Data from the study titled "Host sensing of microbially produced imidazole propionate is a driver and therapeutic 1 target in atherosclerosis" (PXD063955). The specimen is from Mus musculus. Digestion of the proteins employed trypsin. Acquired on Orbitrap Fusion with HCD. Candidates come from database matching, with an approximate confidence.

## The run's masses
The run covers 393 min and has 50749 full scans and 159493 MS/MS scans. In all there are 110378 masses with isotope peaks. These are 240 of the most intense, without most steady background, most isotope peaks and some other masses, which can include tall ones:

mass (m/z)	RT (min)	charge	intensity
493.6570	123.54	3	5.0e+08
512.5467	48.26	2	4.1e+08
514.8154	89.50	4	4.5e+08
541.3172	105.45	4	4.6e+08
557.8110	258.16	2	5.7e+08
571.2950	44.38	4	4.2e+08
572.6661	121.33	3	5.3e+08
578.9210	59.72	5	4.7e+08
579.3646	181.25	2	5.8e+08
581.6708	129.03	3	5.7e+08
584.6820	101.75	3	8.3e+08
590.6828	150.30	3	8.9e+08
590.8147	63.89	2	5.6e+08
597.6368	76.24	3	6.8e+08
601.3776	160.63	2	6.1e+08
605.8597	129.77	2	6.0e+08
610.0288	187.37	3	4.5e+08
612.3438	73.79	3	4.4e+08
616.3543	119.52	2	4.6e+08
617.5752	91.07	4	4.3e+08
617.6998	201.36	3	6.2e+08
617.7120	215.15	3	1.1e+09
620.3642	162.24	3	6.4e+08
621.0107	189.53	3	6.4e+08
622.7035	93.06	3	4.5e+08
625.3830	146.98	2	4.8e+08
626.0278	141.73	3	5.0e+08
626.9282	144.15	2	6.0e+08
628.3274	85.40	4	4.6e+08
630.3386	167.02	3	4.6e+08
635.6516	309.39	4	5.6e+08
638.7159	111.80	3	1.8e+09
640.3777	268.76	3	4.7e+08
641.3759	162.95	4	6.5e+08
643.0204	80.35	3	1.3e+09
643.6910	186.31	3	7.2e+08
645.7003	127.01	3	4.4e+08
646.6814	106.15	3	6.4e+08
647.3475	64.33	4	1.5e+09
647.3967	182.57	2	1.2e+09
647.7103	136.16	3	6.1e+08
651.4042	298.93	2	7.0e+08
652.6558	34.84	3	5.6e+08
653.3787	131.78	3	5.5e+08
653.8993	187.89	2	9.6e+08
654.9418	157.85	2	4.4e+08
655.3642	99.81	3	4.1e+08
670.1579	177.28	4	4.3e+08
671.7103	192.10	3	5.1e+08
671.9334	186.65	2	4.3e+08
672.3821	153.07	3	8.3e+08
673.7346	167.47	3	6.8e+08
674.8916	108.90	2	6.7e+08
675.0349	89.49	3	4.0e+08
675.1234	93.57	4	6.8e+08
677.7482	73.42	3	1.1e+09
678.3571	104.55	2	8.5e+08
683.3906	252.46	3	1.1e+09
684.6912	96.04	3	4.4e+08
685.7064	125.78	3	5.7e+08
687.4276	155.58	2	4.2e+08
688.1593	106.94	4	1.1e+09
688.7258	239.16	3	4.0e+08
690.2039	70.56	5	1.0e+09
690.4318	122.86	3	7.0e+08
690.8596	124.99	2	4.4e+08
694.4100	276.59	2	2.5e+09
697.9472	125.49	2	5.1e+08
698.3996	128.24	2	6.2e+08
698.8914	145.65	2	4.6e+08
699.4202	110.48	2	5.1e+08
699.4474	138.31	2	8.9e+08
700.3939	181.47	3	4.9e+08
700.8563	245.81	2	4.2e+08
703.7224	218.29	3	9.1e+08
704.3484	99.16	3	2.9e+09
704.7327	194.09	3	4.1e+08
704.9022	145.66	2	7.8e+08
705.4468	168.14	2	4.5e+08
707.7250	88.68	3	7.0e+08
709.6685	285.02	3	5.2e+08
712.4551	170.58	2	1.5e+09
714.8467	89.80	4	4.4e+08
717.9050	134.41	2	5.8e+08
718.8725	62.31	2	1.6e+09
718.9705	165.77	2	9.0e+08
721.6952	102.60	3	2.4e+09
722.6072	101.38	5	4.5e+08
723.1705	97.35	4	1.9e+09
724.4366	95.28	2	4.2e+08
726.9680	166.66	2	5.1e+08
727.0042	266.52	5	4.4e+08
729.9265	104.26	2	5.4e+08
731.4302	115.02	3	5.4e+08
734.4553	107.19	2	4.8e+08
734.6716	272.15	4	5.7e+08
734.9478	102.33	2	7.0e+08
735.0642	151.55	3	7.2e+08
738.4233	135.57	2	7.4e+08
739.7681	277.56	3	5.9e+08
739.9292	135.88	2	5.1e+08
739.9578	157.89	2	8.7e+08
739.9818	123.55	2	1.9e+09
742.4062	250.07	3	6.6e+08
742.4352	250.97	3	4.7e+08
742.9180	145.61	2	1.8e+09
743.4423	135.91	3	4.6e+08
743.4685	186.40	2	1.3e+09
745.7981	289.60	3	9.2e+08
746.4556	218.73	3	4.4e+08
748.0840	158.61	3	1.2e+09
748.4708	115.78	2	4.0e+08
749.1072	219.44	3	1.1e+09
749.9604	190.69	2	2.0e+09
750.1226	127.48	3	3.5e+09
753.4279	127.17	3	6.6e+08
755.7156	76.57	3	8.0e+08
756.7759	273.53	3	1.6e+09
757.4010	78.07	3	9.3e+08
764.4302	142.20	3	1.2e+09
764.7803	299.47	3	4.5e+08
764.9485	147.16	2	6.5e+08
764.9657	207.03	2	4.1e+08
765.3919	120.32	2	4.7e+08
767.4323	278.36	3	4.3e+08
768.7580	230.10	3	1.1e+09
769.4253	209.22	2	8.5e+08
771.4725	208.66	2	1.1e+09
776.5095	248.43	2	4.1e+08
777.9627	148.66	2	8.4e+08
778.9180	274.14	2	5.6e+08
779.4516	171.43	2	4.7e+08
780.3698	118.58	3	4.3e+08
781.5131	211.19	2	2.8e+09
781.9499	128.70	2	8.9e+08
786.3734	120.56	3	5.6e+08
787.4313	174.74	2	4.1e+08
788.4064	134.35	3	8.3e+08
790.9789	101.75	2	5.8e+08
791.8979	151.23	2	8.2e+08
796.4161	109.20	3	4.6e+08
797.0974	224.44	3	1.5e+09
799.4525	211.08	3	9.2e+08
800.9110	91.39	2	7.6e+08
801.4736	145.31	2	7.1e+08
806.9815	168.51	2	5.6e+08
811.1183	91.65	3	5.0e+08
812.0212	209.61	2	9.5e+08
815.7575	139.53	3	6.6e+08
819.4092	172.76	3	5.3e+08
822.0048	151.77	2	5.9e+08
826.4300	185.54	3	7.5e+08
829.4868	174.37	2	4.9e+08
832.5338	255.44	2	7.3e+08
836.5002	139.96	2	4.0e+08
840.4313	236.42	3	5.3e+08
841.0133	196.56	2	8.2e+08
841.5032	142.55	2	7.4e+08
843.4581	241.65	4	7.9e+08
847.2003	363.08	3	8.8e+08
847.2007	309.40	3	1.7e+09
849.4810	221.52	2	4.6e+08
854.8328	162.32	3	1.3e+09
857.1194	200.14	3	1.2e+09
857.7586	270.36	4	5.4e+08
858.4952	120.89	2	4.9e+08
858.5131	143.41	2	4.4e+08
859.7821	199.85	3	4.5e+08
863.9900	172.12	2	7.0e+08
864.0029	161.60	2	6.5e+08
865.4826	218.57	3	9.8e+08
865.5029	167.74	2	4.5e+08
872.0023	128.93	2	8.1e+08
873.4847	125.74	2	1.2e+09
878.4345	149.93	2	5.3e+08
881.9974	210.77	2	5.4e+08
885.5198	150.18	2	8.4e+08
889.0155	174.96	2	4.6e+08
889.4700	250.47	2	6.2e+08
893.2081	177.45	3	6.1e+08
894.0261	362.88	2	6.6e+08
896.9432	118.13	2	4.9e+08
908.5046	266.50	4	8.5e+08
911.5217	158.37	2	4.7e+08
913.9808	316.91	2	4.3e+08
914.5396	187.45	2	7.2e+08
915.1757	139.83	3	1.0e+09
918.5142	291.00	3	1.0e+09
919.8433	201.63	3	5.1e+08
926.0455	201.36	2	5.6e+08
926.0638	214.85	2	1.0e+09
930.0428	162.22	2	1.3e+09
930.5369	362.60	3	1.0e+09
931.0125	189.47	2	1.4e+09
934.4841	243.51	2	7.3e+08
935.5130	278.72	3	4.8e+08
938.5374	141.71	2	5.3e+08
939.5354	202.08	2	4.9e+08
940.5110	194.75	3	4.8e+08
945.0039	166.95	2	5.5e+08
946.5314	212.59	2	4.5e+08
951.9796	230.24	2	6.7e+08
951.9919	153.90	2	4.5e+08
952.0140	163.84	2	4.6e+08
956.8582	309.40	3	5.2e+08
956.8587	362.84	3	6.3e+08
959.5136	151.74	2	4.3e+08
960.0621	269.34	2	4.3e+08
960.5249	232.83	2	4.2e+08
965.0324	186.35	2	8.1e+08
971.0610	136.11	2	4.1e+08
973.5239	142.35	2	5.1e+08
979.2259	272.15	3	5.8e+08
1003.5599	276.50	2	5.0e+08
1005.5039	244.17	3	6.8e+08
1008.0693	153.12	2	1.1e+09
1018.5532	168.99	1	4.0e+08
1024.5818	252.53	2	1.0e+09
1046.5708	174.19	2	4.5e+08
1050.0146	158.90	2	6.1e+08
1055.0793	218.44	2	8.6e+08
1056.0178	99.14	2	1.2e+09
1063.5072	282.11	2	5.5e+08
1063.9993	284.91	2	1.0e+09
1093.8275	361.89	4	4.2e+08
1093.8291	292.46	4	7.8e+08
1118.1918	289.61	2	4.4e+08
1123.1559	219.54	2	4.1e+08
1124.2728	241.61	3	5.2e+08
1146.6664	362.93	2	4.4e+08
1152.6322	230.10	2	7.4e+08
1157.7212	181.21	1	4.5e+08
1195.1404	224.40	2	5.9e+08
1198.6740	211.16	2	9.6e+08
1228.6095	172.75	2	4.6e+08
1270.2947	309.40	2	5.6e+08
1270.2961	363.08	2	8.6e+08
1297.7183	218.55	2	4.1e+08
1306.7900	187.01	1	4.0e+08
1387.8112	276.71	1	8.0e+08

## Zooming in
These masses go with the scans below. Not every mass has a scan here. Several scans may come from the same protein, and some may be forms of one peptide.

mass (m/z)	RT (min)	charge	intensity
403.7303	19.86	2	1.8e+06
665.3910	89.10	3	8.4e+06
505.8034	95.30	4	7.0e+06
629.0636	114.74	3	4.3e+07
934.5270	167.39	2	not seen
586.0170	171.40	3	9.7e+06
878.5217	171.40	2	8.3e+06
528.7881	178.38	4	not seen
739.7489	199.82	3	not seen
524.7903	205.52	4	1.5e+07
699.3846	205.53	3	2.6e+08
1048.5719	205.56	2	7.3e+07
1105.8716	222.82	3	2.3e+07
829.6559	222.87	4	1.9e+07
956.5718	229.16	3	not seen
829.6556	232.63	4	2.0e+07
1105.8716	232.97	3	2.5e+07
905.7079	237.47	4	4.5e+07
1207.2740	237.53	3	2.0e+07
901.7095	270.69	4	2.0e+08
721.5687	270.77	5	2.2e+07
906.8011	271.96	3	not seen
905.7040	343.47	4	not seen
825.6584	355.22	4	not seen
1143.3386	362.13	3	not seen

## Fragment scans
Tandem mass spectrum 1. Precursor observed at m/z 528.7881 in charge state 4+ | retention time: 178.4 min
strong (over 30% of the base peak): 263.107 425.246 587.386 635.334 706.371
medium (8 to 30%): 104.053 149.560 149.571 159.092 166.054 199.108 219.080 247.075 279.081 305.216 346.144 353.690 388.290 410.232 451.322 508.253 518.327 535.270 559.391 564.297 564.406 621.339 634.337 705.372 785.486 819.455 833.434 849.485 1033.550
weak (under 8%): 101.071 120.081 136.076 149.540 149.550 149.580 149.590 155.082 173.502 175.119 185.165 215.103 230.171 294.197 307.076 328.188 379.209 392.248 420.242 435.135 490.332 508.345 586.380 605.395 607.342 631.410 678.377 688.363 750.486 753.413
Putative peptide: (tmtpro)-SGDAAIVDMVPGK(tmtpro)PM(ox)
How sure: near certain, 99%
Peak annotations:
- y1, 166.054
- y2, 263.107
- y5, 849.485
- y5^2, 425.246
- b1, 392.248
- b3, 564.297
- b4, 635.334
- b5, 706.371
- b6, 819.455
- b8, 1033.550
- y2-CH4SO, 199.108
- y3-CH4SO, 631.410
- y3-NH3, 678.377
- y5-CH4SO, 785.486
- b5-H2O, 688.363
- a4, 607.342
- int(PG), 155.082
- int(VD), 215.103
- int(DM-CO), 219.080
- int(DM), 247.075
- int(IVD), 328.188
- int(VDM), 346.144
- int(GK(tmtpro)), 490.332
- int(PGK(tmtpro)), 587.386
- imm(M), 104.053
- intact tag, 305.216

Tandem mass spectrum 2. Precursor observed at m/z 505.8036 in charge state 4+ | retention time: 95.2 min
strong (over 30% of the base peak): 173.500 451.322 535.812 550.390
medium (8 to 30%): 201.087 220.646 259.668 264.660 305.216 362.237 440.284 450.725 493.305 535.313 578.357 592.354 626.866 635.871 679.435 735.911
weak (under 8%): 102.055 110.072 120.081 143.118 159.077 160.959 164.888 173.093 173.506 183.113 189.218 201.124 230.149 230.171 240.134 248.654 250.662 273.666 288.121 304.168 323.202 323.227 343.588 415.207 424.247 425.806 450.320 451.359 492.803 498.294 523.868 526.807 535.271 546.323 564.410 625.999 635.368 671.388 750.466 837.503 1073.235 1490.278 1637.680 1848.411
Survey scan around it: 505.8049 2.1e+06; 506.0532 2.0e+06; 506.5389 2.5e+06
Putative peptide: no confident match

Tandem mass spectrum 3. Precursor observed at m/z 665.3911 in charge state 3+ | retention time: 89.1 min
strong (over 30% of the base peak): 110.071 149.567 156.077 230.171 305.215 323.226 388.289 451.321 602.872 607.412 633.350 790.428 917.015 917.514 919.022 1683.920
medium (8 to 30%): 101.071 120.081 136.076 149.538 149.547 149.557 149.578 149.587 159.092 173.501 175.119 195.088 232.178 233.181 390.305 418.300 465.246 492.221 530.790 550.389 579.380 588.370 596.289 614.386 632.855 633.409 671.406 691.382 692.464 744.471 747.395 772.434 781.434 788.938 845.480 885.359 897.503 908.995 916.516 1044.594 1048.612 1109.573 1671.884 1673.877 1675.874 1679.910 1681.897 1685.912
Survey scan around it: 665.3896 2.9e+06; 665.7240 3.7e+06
Putative peptide: (tmtpro)-IQEDNRLELQK(tmtpro)
How sure: near certain, 99%
Peak annotations:
- y1, 451.321
- y2, 579.380
- y3, 692.464
- y7^2, 602.872
- y10^2, 788.938
- b1, 418.300
- b4, 790.428
- b6^2, 530.790
- a1, 390.305
- imm(Q), 101.071
- intact tag, 305.215

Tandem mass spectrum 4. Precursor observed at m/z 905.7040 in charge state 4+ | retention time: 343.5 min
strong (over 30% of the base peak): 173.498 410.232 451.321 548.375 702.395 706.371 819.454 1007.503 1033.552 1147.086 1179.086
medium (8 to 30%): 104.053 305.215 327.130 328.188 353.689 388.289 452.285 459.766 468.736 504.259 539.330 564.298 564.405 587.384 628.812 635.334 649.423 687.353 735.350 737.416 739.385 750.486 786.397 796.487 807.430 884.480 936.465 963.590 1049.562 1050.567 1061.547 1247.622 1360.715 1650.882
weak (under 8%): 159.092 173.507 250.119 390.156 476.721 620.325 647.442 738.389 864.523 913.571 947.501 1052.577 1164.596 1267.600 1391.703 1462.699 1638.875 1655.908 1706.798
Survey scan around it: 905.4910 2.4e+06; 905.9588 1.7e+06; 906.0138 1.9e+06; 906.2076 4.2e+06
Relative to scan 1, the neutral mass is about 1507.66 Da heavier. Shared peaks include scan 1's b3, b4, b5, b6 and b8. Moved by the same mass, divided by the ion's charge: that scan's y5^2 to 1179.086 (y18^2 here).
Putative peptide: (tmtpro)-SGDAAIVDMVPGK(tmtpro)PM(ox)C(cam)VESFSDYPPLGR
How sure: very likely, 90%
Peak annotations:
- y5, 539.330
- y6, 702.395
- y11, 1267.600
- y18^2, 1179.086
- y18^3, 786.397
- b3, 564.298
- b4, 635.334
- b5, 706.371
- b6, 819.454
- b8, 1033.552
- b9, 1164.596
- b11, 1360.715
- y15-CH4SO, 1706.798
- y18-CH4SO^2, 1147.086
- int(IVD), 328.188
- int(PGK(tmtpro)), 587.384
- imm(M), 104.053
- intact tag, 305.215
Probable co-eluting peptide: (tmtpro)-EADDIVNWLK(tmtpro) [z=2] - y1 451.321, y2 564.405, b3 620.325, b4 735.350, y3 750.486, y4 864.523, b6 947.501, b7 1061.547, b8 1247.622

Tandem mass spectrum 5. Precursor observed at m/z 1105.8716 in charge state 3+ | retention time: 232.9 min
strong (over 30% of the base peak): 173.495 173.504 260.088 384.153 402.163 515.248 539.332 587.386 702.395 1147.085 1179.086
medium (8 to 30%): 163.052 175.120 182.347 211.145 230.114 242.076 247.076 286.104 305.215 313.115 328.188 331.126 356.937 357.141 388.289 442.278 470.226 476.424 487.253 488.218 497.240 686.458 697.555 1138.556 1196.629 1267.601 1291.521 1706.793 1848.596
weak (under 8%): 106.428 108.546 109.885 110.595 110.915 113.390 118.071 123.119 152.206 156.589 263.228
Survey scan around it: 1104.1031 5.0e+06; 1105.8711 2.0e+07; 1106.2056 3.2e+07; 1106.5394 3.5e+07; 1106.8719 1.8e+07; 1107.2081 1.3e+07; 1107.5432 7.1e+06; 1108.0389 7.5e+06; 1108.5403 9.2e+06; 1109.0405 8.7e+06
Relative to scan 4, this peptide measures about 304.19 Da lighter. The peaks in common include scan 4's y5, y6, y11 and y18^2. Moved by the same mass: that scan's b6 to 515.248.
Putative peptide: SGDAAIVDMVPGK(tmtpro)PM(ox)C(cam)VESFSDYPPLGR
How sure: toss-up, 55%
Not ruled out: SGDAAIVDMVP(ox)GK(tmtpro)PMC(cam)VESFSDYPPLGR, long shot, 30%
Positional isomers that this scan does not fully resolve.
Peak annotations under the best match:
- y1, 175.120
- y4, 442.278
- y5, 539.332
- y6, 702.395
- y10, 1138.556
- y11, 1267.601
- y18^2, 1179.086
- b3, 260.088
- b4, 331.126
- b5, 402.163
- b6, 515.248
- y15-CH4SO, 1706.793
- y18-CH4SO^2, 1147.085
- b3-H2O, 242.076
- b4-H2O, 313.115
- b5-H2O, 384.153
- b6-H2O, 497.240
- a6, 487.253
- int(PL), 211.145
- int(DM), 247.076
- int(IVD), 328.188
- int(PGK(tmtpro)), 587.386
- int(VPGK(tmtpro)), 686.458
- intact tag, 305.215

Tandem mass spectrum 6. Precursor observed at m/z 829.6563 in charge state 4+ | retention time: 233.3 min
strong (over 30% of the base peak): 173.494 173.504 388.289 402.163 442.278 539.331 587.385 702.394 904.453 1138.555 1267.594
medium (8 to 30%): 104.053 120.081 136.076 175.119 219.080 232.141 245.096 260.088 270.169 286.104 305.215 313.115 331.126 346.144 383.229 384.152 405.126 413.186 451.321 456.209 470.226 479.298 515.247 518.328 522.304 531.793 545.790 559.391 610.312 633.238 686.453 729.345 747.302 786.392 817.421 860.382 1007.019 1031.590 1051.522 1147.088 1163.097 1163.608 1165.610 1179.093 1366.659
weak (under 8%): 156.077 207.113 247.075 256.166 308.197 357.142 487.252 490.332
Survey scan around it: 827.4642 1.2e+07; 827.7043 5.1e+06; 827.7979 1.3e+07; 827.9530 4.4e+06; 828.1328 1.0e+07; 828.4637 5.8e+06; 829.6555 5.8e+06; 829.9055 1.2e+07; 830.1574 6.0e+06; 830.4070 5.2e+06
Against scan 4, the neutral mass is about 304.19 Da lighter. Shared peaks include scan 4's y5, y6, y11, y18^2 and y18^3. Moved by the same mass: scan 4's b8 to 729.345.
Putative peptide: SGDAAIVDMVPGK(tmtpro)PM(ox)C(cam)VESFSDYPPLGR
How sure: toss-up, 55%
Not ruled out: SGDAAIVDMVP(ox)GK(tmtpro)PMC(cam)VESFSDYPPLGR, toss-up, 40%
Positional isomers that this scan does not fully resolve.
Peak annotations under the best match:
- y1, 175.119
- y2, 232.141
- y4, 442.278
- y5, 539.331
- y5^2, 270.169
- y6, 702.394
- y7, 817.421
- y8, 904.453
- y9, 1051.522
- y10, 1138.555
- y11, 1267.594
- y12, 1366.659
- y18^2, 1179.093
- y18^3, 786.392
- b3, 260.088
- b4, 331.126
- b5, 402.163
- b6, 515.247
- b8, 729.345
- b9, 860.382
- y5-NH3, 522.304
- y18-CH4SO^2, 1147.088
- b4-H2O, 313.115
- b5-H2O, 384.152
- a6, 487.252
- int(DM-CO), 219.080
- int(PM(ox)), 245.096
- int(DM), 247.075
- int(AAI), 256.166
- int(PPL), 308.197
- int(VDM), 346.144
- int(PM(ox)C(cam)), 405.126
- int(GK(tmtpro)), 490.332
- int(PGK(tmtpro)), 587.385
- int(PM(ox)C(cam)VE), 633.238
- int(VPGK(tmtpro)), 686.453
- imm(M), 104.053
- imm(F), 120.081
- imm(Y), 136.076
- intact tag, 305.215

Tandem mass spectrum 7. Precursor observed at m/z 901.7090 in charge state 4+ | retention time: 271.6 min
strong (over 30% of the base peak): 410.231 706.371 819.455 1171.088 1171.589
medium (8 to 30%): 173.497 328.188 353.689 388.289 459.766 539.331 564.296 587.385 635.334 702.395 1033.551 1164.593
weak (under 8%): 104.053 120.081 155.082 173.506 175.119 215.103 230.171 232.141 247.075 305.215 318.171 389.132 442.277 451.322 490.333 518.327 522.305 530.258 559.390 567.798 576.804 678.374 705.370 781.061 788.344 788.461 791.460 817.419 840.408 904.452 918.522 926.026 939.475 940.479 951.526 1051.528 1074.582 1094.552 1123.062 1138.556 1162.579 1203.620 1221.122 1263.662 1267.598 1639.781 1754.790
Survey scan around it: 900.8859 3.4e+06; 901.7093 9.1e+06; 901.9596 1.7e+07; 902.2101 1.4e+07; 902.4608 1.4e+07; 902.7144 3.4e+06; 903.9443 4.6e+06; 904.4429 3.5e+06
Relative to scan 4, this peptide measures about 15.98 Da lighter. The peaks in common include scan 4's b4, b5, b6, b8, b9, y5, y6 and y11. Shifted by that mass, divided by the ion's charge: scan 4's y18^2 to 1171.088, y18^3 to 781.061.
Putative peptide: (tmtpro)-SGDAAIVDMVPGK(tmtpro)PMC(cam)VESFSDYPPLGR
How sure: near certain, 99%
Peak annotations:
- y1, 175.119
- y2, 232.141
- y4, 442.277
- y5, 539.331
- y6, 702.395
- y7, 817.419
- y8, 904.452
- y9, 1051.528
- y10, 1138.556
- y11, 1267.598
- y15, 1754.790
- y18^2, 1171.088
- y18^3, 781.061
- b3, 564.296
- b4, 635.334
- b5, 706.371
- b6, 819.455
- b7, 918.522
- b8, 1033.551
- b9, 1164.593
- b10, 1263.662
- y5-NH3, 522.305
- y18-NH3^2, 1162.579
- a5, 678.374
- a6, 791.460
- int(PG), 155.082
- int(VD), 215.103
- int(DM), 247.075
- int(IVD), 328.188
- int(PMC(cam)), 389.132
- int(GK(tmtpro)), 490.333
- int(PGK(tmtpro)), 587.385
- imm(M), 104.053
- imm(F), 120.081
- intact tag, 305.215
- y18^2 isotope, 1171.589

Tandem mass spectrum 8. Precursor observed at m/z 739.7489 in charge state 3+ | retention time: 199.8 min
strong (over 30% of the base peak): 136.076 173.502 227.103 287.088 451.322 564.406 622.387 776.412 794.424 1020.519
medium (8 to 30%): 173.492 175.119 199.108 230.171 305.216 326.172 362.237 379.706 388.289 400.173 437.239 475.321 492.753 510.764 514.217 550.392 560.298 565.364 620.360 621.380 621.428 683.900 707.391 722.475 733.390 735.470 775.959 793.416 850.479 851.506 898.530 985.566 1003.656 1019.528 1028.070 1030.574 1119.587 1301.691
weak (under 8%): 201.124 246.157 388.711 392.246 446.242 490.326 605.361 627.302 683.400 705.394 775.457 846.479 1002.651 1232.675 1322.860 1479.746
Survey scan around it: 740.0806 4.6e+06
Putative peptide: (tmtpro)-SIDSSPEVISYLGNK(tmtpro)
How sure: near certain, 99%
Peak annotations:
- y1, 451.322
- y2, 565.364
- y3, 622.387
- y4, 735.470
- y5, 898.530
- y6, 985.566
- b1, 392.246
- b3, 620.360
- b4, 707.391
- b5, 794.424
- b7, 1020.519
- b8, 1119.587
- b9, 1232.675
- y3-NH3, 605.361
- b5-H2O, 776.412
- b10-H2O, 1301.691
- int(PE-CO), 199.108
- int(IS), 201.124
- int(PE), 227.103
- int(PEV), 326.172
- imm(Y), 136.076
- intact tag, 305.216

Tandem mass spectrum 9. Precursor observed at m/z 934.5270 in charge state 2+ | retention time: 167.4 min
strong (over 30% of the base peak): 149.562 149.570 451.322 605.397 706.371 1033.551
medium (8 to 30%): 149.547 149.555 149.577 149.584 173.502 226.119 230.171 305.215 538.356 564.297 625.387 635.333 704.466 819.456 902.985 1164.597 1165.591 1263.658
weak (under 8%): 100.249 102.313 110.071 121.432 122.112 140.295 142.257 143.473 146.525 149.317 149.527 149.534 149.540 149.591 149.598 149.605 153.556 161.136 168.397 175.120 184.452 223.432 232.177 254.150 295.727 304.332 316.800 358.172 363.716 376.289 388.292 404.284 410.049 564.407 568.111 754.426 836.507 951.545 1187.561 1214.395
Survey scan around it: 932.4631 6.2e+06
Against scan 7, this peptide measures about 1735.77 Da lighter. The peaks in common include that scan's b3, b4, b5, b6, b8, b9 and b10.
Putative peptide: (tmtpro)-SGDAAIVDMVPGK(tmtpro)
How sure: near certain, 99%
Peak annotations:
- y1, 451.322
- y3, 605.397
- y4, 704.466
- b3, 564.297
- b4, 635.333
- b5, 706.371
- b6, 819.456
- b8, 1033.551
- b9, 1164.597
- b10, 1263.658
- int(VPG), 254.150
- intact tag, 305.215
- b9 isotope, 1165.591

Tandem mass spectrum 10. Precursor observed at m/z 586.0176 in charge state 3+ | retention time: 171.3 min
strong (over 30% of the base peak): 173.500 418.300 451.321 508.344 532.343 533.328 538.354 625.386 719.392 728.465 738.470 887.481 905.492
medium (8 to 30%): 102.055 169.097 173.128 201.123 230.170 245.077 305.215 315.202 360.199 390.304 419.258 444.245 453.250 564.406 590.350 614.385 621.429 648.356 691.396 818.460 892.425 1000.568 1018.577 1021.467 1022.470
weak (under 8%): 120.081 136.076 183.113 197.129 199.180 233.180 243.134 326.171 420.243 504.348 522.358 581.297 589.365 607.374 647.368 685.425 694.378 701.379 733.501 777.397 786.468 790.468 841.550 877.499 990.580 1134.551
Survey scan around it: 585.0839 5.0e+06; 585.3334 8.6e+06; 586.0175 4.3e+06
Putative peptide: (tmtpro)-NIPVLETAYK(tmtpro)
How sure: very likely, 90%
Peak annotations:
- y1, 451.321
- y2, 614.385
- y3, 685.425
- y4, 786.468
- b1, 419.258
- b2, 532.343
- b4, 728.465
- b5, 841.550
- a2, 504.348
- imm(E), 102.055
- imm(Y), 136.076
- intact tag, 305.215

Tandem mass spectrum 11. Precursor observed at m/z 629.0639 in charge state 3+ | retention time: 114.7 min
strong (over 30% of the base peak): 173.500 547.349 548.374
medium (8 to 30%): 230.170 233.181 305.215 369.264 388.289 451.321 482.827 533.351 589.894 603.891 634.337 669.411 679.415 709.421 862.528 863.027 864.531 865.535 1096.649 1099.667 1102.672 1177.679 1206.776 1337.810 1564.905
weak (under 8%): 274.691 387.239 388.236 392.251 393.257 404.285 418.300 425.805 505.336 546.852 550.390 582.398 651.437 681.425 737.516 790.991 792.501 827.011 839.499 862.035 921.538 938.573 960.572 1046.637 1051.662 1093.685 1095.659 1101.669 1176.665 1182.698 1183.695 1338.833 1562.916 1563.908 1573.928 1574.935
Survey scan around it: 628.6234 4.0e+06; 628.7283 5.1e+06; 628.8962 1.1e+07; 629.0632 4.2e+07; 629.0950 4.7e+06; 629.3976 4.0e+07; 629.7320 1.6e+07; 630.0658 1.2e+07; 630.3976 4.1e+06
Putative peptide: (tmtpro)-K(tmtpro)INELMPK(tmtpro)
How sure: near certain, 99%
Peak annotations:
- y1, 451.321
- y2, 548.374
- y2^2, 274.691
- y3, 679.415
- y4, 792.501
- y5, 921.538
- b1, 737.516
- b1^2, 369.264
- b2^2, 425.805
- b3^2, 482.827
- b4, 1093.685
- b4^2, 547.349
- b5, 1206.776
- b5^2, 603.891
- b6, 1337.810
- b6^2, 669.411
- y4-NH3^2, 388.236
- b7-NH3^2, 709.421
- intact tag, 305.215

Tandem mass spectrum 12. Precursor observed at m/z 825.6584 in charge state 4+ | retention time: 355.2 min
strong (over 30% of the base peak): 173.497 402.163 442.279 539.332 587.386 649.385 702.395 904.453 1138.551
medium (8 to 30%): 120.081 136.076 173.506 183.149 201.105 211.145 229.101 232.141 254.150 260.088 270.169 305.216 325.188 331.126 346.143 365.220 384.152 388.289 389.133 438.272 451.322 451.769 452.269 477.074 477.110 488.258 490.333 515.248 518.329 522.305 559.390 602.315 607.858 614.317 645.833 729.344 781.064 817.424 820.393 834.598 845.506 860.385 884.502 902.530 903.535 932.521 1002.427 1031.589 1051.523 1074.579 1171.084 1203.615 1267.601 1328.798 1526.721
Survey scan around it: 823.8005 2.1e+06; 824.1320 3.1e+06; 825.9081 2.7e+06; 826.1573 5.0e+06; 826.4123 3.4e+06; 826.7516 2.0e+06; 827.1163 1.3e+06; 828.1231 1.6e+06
Against scan 7, the neutral mass is about 304.20 Da lighter. Recurring here: scan 7's y6, y7, y8, y9, y10, y11, y18^2 and y18^3. Moved by the same mass: that scan's b3 to 260.088, b4 to 331.126, b5 to 402.163, b6 to 515.248, b7 to 614.317.
Putative peptide: SGDAAIVDMVPGK(tmtpro)PMC(cam)VESFSDYPPLGR
How sure: near certain, 99%
Peak annotations:
- y2, 232.141
- y4, 442.279
- y5, 539.332
- y5^2, 270.169
- y6, 702.395
- y7, 817.424
- y8, 904.453
- y9, 1051.523
- y10, 1138.551
- y11, 1267.601
- y18^2, 1171.084
- y18^3, 781.064
- b3, 260.088
- b4, 331.126
- b5, 402.163
- b6, 515.248
- b7, 614.317
- b8, 729.344
- b9, 860.385
- y5-NH3, 522.305
- b5-H2O, 384.152
- int(PL-CO), 183.149
- int(PM-CO), 201.105
- int(PL), 211.145
- int(PM), 229.101
- int(VPG), 254.150
- int(VDM), 346.143
- int(PPLG), 365.220
- int(PMC(cam)), 389.133
- int(GK(tmtpro)), 490.333
- int(PGK(tmtpro)), 587.386
- imm(F), 120.081
- imm(Y), 136.076
- intact tag, 305.216

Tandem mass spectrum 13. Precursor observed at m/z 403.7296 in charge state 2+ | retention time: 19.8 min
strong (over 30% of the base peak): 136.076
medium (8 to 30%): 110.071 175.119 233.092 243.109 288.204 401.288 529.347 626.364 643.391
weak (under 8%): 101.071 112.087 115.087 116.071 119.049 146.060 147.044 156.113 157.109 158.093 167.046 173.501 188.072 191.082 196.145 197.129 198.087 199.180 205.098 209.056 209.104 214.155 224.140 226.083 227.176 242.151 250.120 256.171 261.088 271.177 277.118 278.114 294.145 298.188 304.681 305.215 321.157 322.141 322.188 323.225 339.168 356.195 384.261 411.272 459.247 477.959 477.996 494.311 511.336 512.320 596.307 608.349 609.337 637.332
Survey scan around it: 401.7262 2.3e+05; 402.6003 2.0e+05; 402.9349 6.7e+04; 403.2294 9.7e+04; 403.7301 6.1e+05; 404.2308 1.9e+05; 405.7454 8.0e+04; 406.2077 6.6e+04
Putative peptide: no confident match

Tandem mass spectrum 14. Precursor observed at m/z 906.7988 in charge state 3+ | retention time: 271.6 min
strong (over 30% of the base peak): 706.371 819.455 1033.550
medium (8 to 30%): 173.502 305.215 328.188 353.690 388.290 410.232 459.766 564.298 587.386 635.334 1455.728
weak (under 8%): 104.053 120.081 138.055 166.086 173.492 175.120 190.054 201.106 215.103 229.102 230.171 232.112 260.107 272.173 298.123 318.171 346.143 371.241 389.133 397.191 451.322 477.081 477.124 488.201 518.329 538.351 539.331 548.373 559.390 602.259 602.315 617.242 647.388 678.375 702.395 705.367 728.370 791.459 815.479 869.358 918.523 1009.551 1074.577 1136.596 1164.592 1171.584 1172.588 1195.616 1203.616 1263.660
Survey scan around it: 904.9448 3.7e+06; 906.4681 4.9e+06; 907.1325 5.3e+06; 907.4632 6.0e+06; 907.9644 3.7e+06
Compared with scan 9, the neutral mass is about 850.34 Da heavier. The peaks in common include that scan's b3, b4, b5, b6, b8, b9 and b10. Shifted by that mass: scan 9's y3 to 1455.728 (y10 here).
Putative peptide: (tmtpro)-SGDAAIVDMVPGK(tmtpro)PMC(cam)VESF
How sure: near certain, 99%
Peak annotations:
- y1, 166.086
- y7, 869.358
- y10, 1455.728
- y10^2, 728.370
- b3, 564.298
- b4, 635.334
- b5, 706.371
- b6, 819.455
- b7, 918.523
- b8, 1033.550
- b9, 1164.592
- b10, 1263.660
- a5, 678.375
- a6, 791.459
- a9, 1136.596
- int(PM-CO), 201.106
- int(VD), 215.103
- int(PM), 229.102
- int(C(cam)V-CO), 232.112
- int(C(cam)V), 260.107
- int(IVD), 328.188
- int(VDM), 346.143
- int(PMC(cam)), 389.133
- int(PMC(cam)V), 488.201
- int(PGK(tmtpro)), 587.386
- int(PMC(cam)VE), 617.242
- int(PGK(tmtpro)PM), 815.479
- imm(M), 104.053
- imm(F), 120.081
- intact tag, 305.215

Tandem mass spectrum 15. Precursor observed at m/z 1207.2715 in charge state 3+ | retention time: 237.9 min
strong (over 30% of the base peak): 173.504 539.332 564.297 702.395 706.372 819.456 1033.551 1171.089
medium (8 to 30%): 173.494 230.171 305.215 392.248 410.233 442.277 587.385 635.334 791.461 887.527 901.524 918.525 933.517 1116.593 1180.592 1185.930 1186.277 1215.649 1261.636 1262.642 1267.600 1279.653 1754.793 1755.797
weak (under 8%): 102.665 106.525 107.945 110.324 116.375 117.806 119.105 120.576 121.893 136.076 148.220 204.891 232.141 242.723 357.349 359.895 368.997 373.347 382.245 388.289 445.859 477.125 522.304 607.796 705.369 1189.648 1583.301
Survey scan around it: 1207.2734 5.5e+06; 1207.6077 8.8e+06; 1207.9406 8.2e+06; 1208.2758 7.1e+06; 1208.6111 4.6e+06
Same neutral mass as scan 4, in a different charge state, but 106 min earlier. A modification may sit on another residue here, which would move the fragments between the two sites. Recurring here: that scan's b3, b4, b5, b6, b8, y5, y6 and y11.
Putative peptide: (tmtpro)-SGDAAIVDM(ox)VPGK(tmtpro)PMC(cam)VESFSDYPPLGR
How sure: near certain, 99%
Peak annotations:
- y2, 232.141
- y4, 442.277
- y5, 539.332
- y6, 702.395
- y11, 1267.600
- y15, 1754.793
- y18^2, 1171.089
- b1, 392.248
- b3, 564.297
- b4, 635.334
- b5, 706.372
- b6, 819.456
- b7, 918.525
- b8, 1033.551
- b9, 1180.592
- b10, 1279.653
- b13^2, 933.517
- y5-NH3, 522.304
- b9-CH4SO, 1116.593
- b10-H2O, 1261.636
- a6, 791.461
- int(PGK(tmtpro)), 587.385
- imm(Y), 136.076
- intact tag, 305.215
- b10-H2O isotope, 1262.642
- y15 isotope, 1755.797

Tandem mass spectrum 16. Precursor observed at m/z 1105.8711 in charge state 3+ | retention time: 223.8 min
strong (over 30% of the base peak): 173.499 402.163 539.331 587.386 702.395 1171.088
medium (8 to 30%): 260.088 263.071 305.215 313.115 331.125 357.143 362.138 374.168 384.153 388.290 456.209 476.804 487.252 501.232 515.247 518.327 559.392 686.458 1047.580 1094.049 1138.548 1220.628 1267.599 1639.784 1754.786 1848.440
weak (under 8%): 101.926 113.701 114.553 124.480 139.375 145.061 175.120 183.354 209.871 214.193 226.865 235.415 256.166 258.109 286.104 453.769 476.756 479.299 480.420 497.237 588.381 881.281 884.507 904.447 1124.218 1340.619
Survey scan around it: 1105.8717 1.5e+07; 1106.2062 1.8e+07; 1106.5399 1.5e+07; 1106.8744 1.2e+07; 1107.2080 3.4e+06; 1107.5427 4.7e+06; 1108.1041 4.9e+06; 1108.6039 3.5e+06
Against scan 4, this peptide measures about 304.20 Da lighter. Shared peaks include that scan's y5, y6 and y11. Moved by the same mass: scan 4's b6 to 515.247.
Putative peptide: SGDAAIVDM(ox)VPGK(tmtpro)PMC(cam)VESFSDYPPLGR
How sure: near certain, 99%
Peak annotations:
- y1, 175.120
- y5, 539.331
- y6, 702.395
- y8, 904.447
- y10, 1138.548
- y11, 1267.599
- y15, 1754.786
- y16^2, 1094.049
- y18^2, 1171.088
- y19^2, 1220.628
- b2, 145.061
- b3, 260.088
- b4, 331.125
- b5, 402.163
- b6, 515.247
- b4-H2O, 313.115
- b5-H2O, 384.153
- b6-H2O, 497.237
- a5, 374.168
- a6, 487.252
- int(AAI), 256.166
- int(DAA), 258.109
- int(DM(ox)), 263.071
- int(VDM(ox)), 362.138
- int(PGK(tmtpro)), 587.386
- int(VPGK(tmtpro)), 686.458
- intact tag, 305.215

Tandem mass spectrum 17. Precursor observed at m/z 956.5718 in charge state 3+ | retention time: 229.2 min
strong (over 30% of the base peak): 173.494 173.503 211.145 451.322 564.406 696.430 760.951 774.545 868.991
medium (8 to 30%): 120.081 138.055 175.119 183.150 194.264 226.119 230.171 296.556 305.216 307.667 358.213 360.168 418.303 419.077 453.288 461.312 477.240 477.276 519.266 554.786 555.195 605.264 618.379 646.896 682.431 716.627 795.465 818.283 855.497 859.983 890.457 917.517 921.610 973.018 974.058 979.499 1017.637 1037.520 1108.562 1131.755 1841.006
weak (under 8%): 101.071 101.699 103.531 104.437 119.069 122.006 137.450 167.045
Putative peptide: (tmtpro)-LK(tmtpro)QEQGVESEPLFPILK(tmtpro)
How sure: near certain, 99%
Peak annotations:
- y1, 451.322
- y2, 564.406
- y4, 774.545
- y5, 921.610
- y5^2, 461.312
- y7, 1131.755
- b1, 418.303
- b5^2, 618.379
- b6^2, 646.896
- b7^2, 696.430
- b8^2, 760.951
- b10^2, 868.991
- b11^2, 917.517
- b12^2, 974.058
- b9-H2O^2, 795.465
- b10-H2O^2, 859.983
- int(PL-CO), 183.150
- int(PL), 211.145
- int(PLF), 358.213
- imm(Q), 101.071
- imm(F), 120.081
- intact tag, 305.216

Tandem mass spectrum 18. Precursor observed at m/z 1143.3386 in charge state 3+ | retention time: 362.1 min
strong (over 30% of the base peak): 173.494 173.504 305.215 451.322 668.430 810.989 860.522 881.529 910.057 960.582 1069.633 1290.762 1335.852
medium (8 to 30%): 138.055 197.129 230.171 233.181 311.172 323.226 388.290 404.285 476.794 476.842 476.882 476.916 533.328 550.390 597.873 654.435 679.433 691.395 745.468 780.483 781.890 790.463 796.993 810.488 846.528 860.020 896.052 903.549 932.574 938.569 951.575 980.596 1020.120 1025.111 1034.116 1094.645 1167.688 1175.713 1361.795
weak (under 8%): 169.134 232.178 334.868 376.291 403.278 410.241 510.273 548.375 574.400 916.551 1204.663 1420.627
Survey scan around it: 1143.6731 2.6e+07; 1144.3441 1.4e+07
Putative peptide: (tmtpro)-VETGVLK(tmtpro)PGMVVTFAPVNVTTEVK(tmtpro)
How sure: near certain, 99%
Peak annotations:
- y1, 451.322
- y2, 550.390
- y3, 679.433
- y4, 780.483
- y5, 881.529
- y6, 980.596
- y7, 1094.645
- y9, 1290.762
- y10, 1361.795
- b1, 404.285
- b2, 533.328
- b4, 691.395
- b5, 790.463
- b6, 903.549
- b7, 1335.852
- b7^2, 668.430
- b9^2, 745.468
- b10^2, 810.989
- b11^2, 860.522
- b12^2, 910.057
- b13^2, 960.582
- b14^2, 1034.116
- b15^2, 1069.633
- b17^2, 1167.688
- b13-H2O^2, 951.575
- b14-H2O^2, 1025.111
- a1, 376.291
- int(PV-CO), 169.134
- int(PV), 197.129
- int(PVN), 311.172
- int(PVNV), 410.241
- intact tag, 305.215

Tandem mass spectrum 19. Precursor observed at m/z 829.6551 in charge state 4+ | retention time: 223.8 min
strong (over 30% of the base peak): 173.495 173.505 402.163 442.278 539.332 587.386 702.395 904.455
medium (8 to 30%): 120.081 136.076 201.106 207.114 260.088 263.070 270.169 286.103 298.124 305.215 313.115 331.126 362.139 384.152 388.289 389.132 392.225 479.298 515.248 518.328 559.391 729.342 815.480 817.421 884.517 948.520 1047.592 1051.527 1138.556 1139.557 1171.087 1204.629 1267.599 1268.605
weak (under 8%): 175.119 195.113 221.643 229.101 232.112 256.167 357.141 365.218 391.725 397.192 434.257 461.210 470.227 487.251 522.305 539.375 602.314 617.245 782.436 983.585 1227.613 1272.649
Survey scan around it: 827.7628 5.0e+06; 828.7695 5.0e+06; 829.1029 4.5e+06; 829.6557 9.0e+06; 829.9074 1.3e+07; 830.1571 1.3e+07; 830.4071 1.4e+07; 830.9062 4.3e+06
The same neutral mass as scan 16, at another charge and at about the same time. Recurring here: scan 16's b6, y1, y5, y6, y8, y10, y11 and y18^2.
Putative peptide: SGDAAIVDM(ox)VPGK(tmtpro)PMC(cam)VESFSDYPPLGR
How sure: likely, 80%
Not ruled out: SGDAAIVDMVPGK(tmtpro)PM(ox)C(cam)VESFSDYPPLGR, long shot, 10%; SGDAAIVDMVP(ox)GK(tmtpro)PMC(cam)VESFSDYPPLGR, long shot, 5%
Positional isomers that this scan does not fully resolve.
Peak annotations under the best match:
- y1, 175.119
- y4, 442.278
- y4^2, 221.643
- y5, 539.332
- y5^2, 270.169
- y6, 702.395
- y7, 817.421
- y8, 904.455
- y9, 1051.527
- y10, 1138.556
- y11, 1267.599
- y18^2, 1171.087
- b3, 260.088
- b4, 331.126
- b5, 402.163
- b6, 515.248
- b8, 729.342
- y5-NH3, 522.305
- b4-H2O, 313.115
- b5-H2O, 384.152
- a6, 487.251
- int(PP), 195.113
- int(PM-CO), 201.106
- int(PM), 229.101
- int(AAI), 256.167
- int(DM(ox)), 263.070
- int(VDM(ox)), 362.139
- int(PPLG), 365.218
- int(PMC(cam)), 389.132
- int(VDM(ox)V), 461.210
- int(PGK(tmtpro)), 587.386
- int(PMC(cam)VE), 617.245
- int(PGK(tmtpro)PM), 815.480
- imm(F), 120.081
- imm(Y), 136.076
- intact tag, 305.215
- y10 isotope, 1139.557
- y11 isotope, 1268.605

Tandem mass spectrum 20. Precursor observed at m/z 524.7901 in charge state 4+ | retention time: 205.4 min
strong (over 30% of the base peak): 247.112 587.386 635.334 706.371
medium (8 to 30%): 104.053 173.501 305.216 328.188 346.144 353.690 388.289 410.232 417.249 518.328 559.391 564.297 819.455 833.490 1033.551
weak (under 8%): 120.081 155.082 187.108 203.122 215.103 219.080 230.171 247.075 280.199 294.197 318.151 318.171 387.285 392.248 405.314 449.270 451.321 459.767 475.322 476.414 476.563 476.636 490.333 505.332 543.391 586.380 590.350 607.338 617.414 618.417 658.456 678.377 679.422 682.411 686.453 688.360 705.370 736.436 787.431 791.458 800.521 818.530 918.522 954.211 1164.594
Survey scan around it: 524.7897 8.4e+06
Compared with scan 1, the neutral mass is about 15.99 Da lighter. Recurring here: scan 1's b1, b3, b4, b5, b6 and b8. Shifted by that mass, divided by the ion's charge: scan 1's y2 to 247.112, y5 to 833.490, y5^2 to 417.249.
Putative peptide: (tmtpro)-SGDAAIVDMVPGK(tmtpro)PM
How sure: near certain, 99%
Peak annotations:
- y2, 247.112
- y3, 679.422
- y4, 736.436
- y5, 833.490
- y5^2, 417.249
- b1, 392.248
- b2, 449.270
- b3, 564.297
- b4, 635.334
- b5, 706.371
- b6, 819.455
- b7, 918.522
- b8, 1033.551
- b9, 1164.594
- b5-H2O, 688.360
- a4, 607.338
- a5, 678.377
- a6, 791.458
- int(PG), 155.082
- int(VD-CO), 187.108
- int(VD), 215.103
- int(DM-CO), 219.080
- int(DM), 247.075
- int(IVD), 328.188
- int(VDM), 346.144
- int(GK(tmtpro)), 490.333
- int(PGK(tmtpro)), 587.386
- int(VPGK(tmtpro)), 686.453
- imm(M), 104.053
- intact tag, 305.216

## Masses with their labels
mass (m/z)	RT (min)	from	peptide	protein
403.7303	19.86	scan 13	not assigned	-
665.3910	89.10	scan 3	(tmtpro)-IQEDNRLELQK(tmtpro)	Cactin
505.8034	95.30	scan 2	not assigned	-
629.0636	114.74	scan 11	(tmtpro)-K(tmtpro)INELMPK(tmtpro)	Manf
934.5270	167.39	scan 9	(tmtpro)-SGDAAIVDMVPGK(tmtpro)	Eef1a1
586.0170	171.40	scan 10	(tmtpro)-NIPVLETAYK(tmtpro)	Smg1
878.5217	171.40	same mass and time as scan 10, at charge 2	(tmtpro)-NIPVLETAYK(tmtpro)	Smg1
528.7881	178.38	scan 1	(tmtpro)-SGDAAIVDMVPGK(tmtpro)PM(ox)	Eef1a1
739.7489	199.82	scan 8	(tmtpro)-SIDSSPEVISYLGNK(tmtpro)	Smg1
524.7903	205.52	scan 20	(tmtpro)-SGDAAIVDMVPGK(tmtpro)PM	Eef1a1
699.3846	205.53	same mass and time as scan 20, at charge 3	(tmtpro)-SGDAAIVDMVPGK(tmtpro)PM	Eef1a1
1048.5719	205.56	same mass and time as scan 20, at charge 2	(tmtpro)-SGDAAIVDMVPGK(tmtpro)PM	Eef1a1
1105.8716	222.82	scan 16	SGDAAIVDM(ox)VPGK(tmtpro)PMC(cam)VESFSDYPPLGR	Eef1a1
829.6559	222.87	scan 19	SGDAAIVDM(ox)VPGK(tmtpro)PMC(cam)VESFSDYPPLGR (site uncertain)	Eef1a1
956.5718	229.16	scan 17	(tmtpro)-LK(tmtpro)QEQGVESEPLFPILK(tmtpro)	Cactin
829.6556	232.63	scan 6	SGDAAIVDMVPGK(tmtpro)PM(ox)C(cam)VESFSDYPPLGR (site uncertain)	Eef1a1
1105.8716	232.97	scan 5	SGDAAIVDMVPGK(tmtpro)PM(ox)C(cam)VESFSDYPPLGR (site uncertain)	Eef1a1
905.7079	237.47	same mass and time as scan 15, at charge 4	(tmtpro)-SGDAAIVDM(ox)VPGK(tmtpro)PMC(cam)VESFSDYPPLGR	Eef1a1
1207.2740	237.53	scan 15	(tmtpro)-SGDAAIVDM(ox)VPGK(tmtpro)PMC(cam)VESFSDYPPLGR	Eef1a1
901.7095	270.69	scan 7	(tmtpro)-SGDAAIVDMVPGK(tmtpro)PMC(cam)VESFSDYPPLGR	Eef1a1
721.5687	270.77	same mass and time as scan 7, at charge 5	(tmtpro)-SGDAAIVDMVPGK(tmtpro)PMC(cam)VESFSDYPPLGR	Eef1a1
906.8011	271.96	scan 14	(tmtpro)-SGDAAIVDMVPGK(tmtpro)PMC(cam)VESF	Eef1a1
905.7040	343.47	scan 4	(tmtpro)-SGDAAIVDMVPGK(tmtpro)PM(ox)C(cam)VESFSDYPPLGR	Eef1a1
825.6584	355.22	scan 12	SGDAAIVDMVPGK(tmtpro)PMC(cam)VESFSDYPPLGR	Eef1a1
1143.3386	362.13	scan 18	(tmtpro)-VETGVLK(tmtpro)PGMVVTFAPVNVTTEVK(tmtpro)	Eef1a1

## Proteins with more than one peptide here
- Scans 1, 4, 5, 6, 7, 9, 12, 14, 15, 16, 18, 19 and 20: 5 peptides of Elongation factor 1-alpha 1 (Eef1a1, P10126). These scans cover residues 267-290 and 396-423 of its 462 residues.
- Scans 3 and 17: 2 peptides of Splicing factor Cactin (Cactin, Q9CS00). These scans cover residues 258-268 and 490-506 of its 772 residues.
- Scans 8 and 10: 2 peptides of Serine/threonine-protein kinase SMG1 (Smg1, Q8BKX6). These scans cover residues 555-564 and 1173-1187 of its 3658 residues.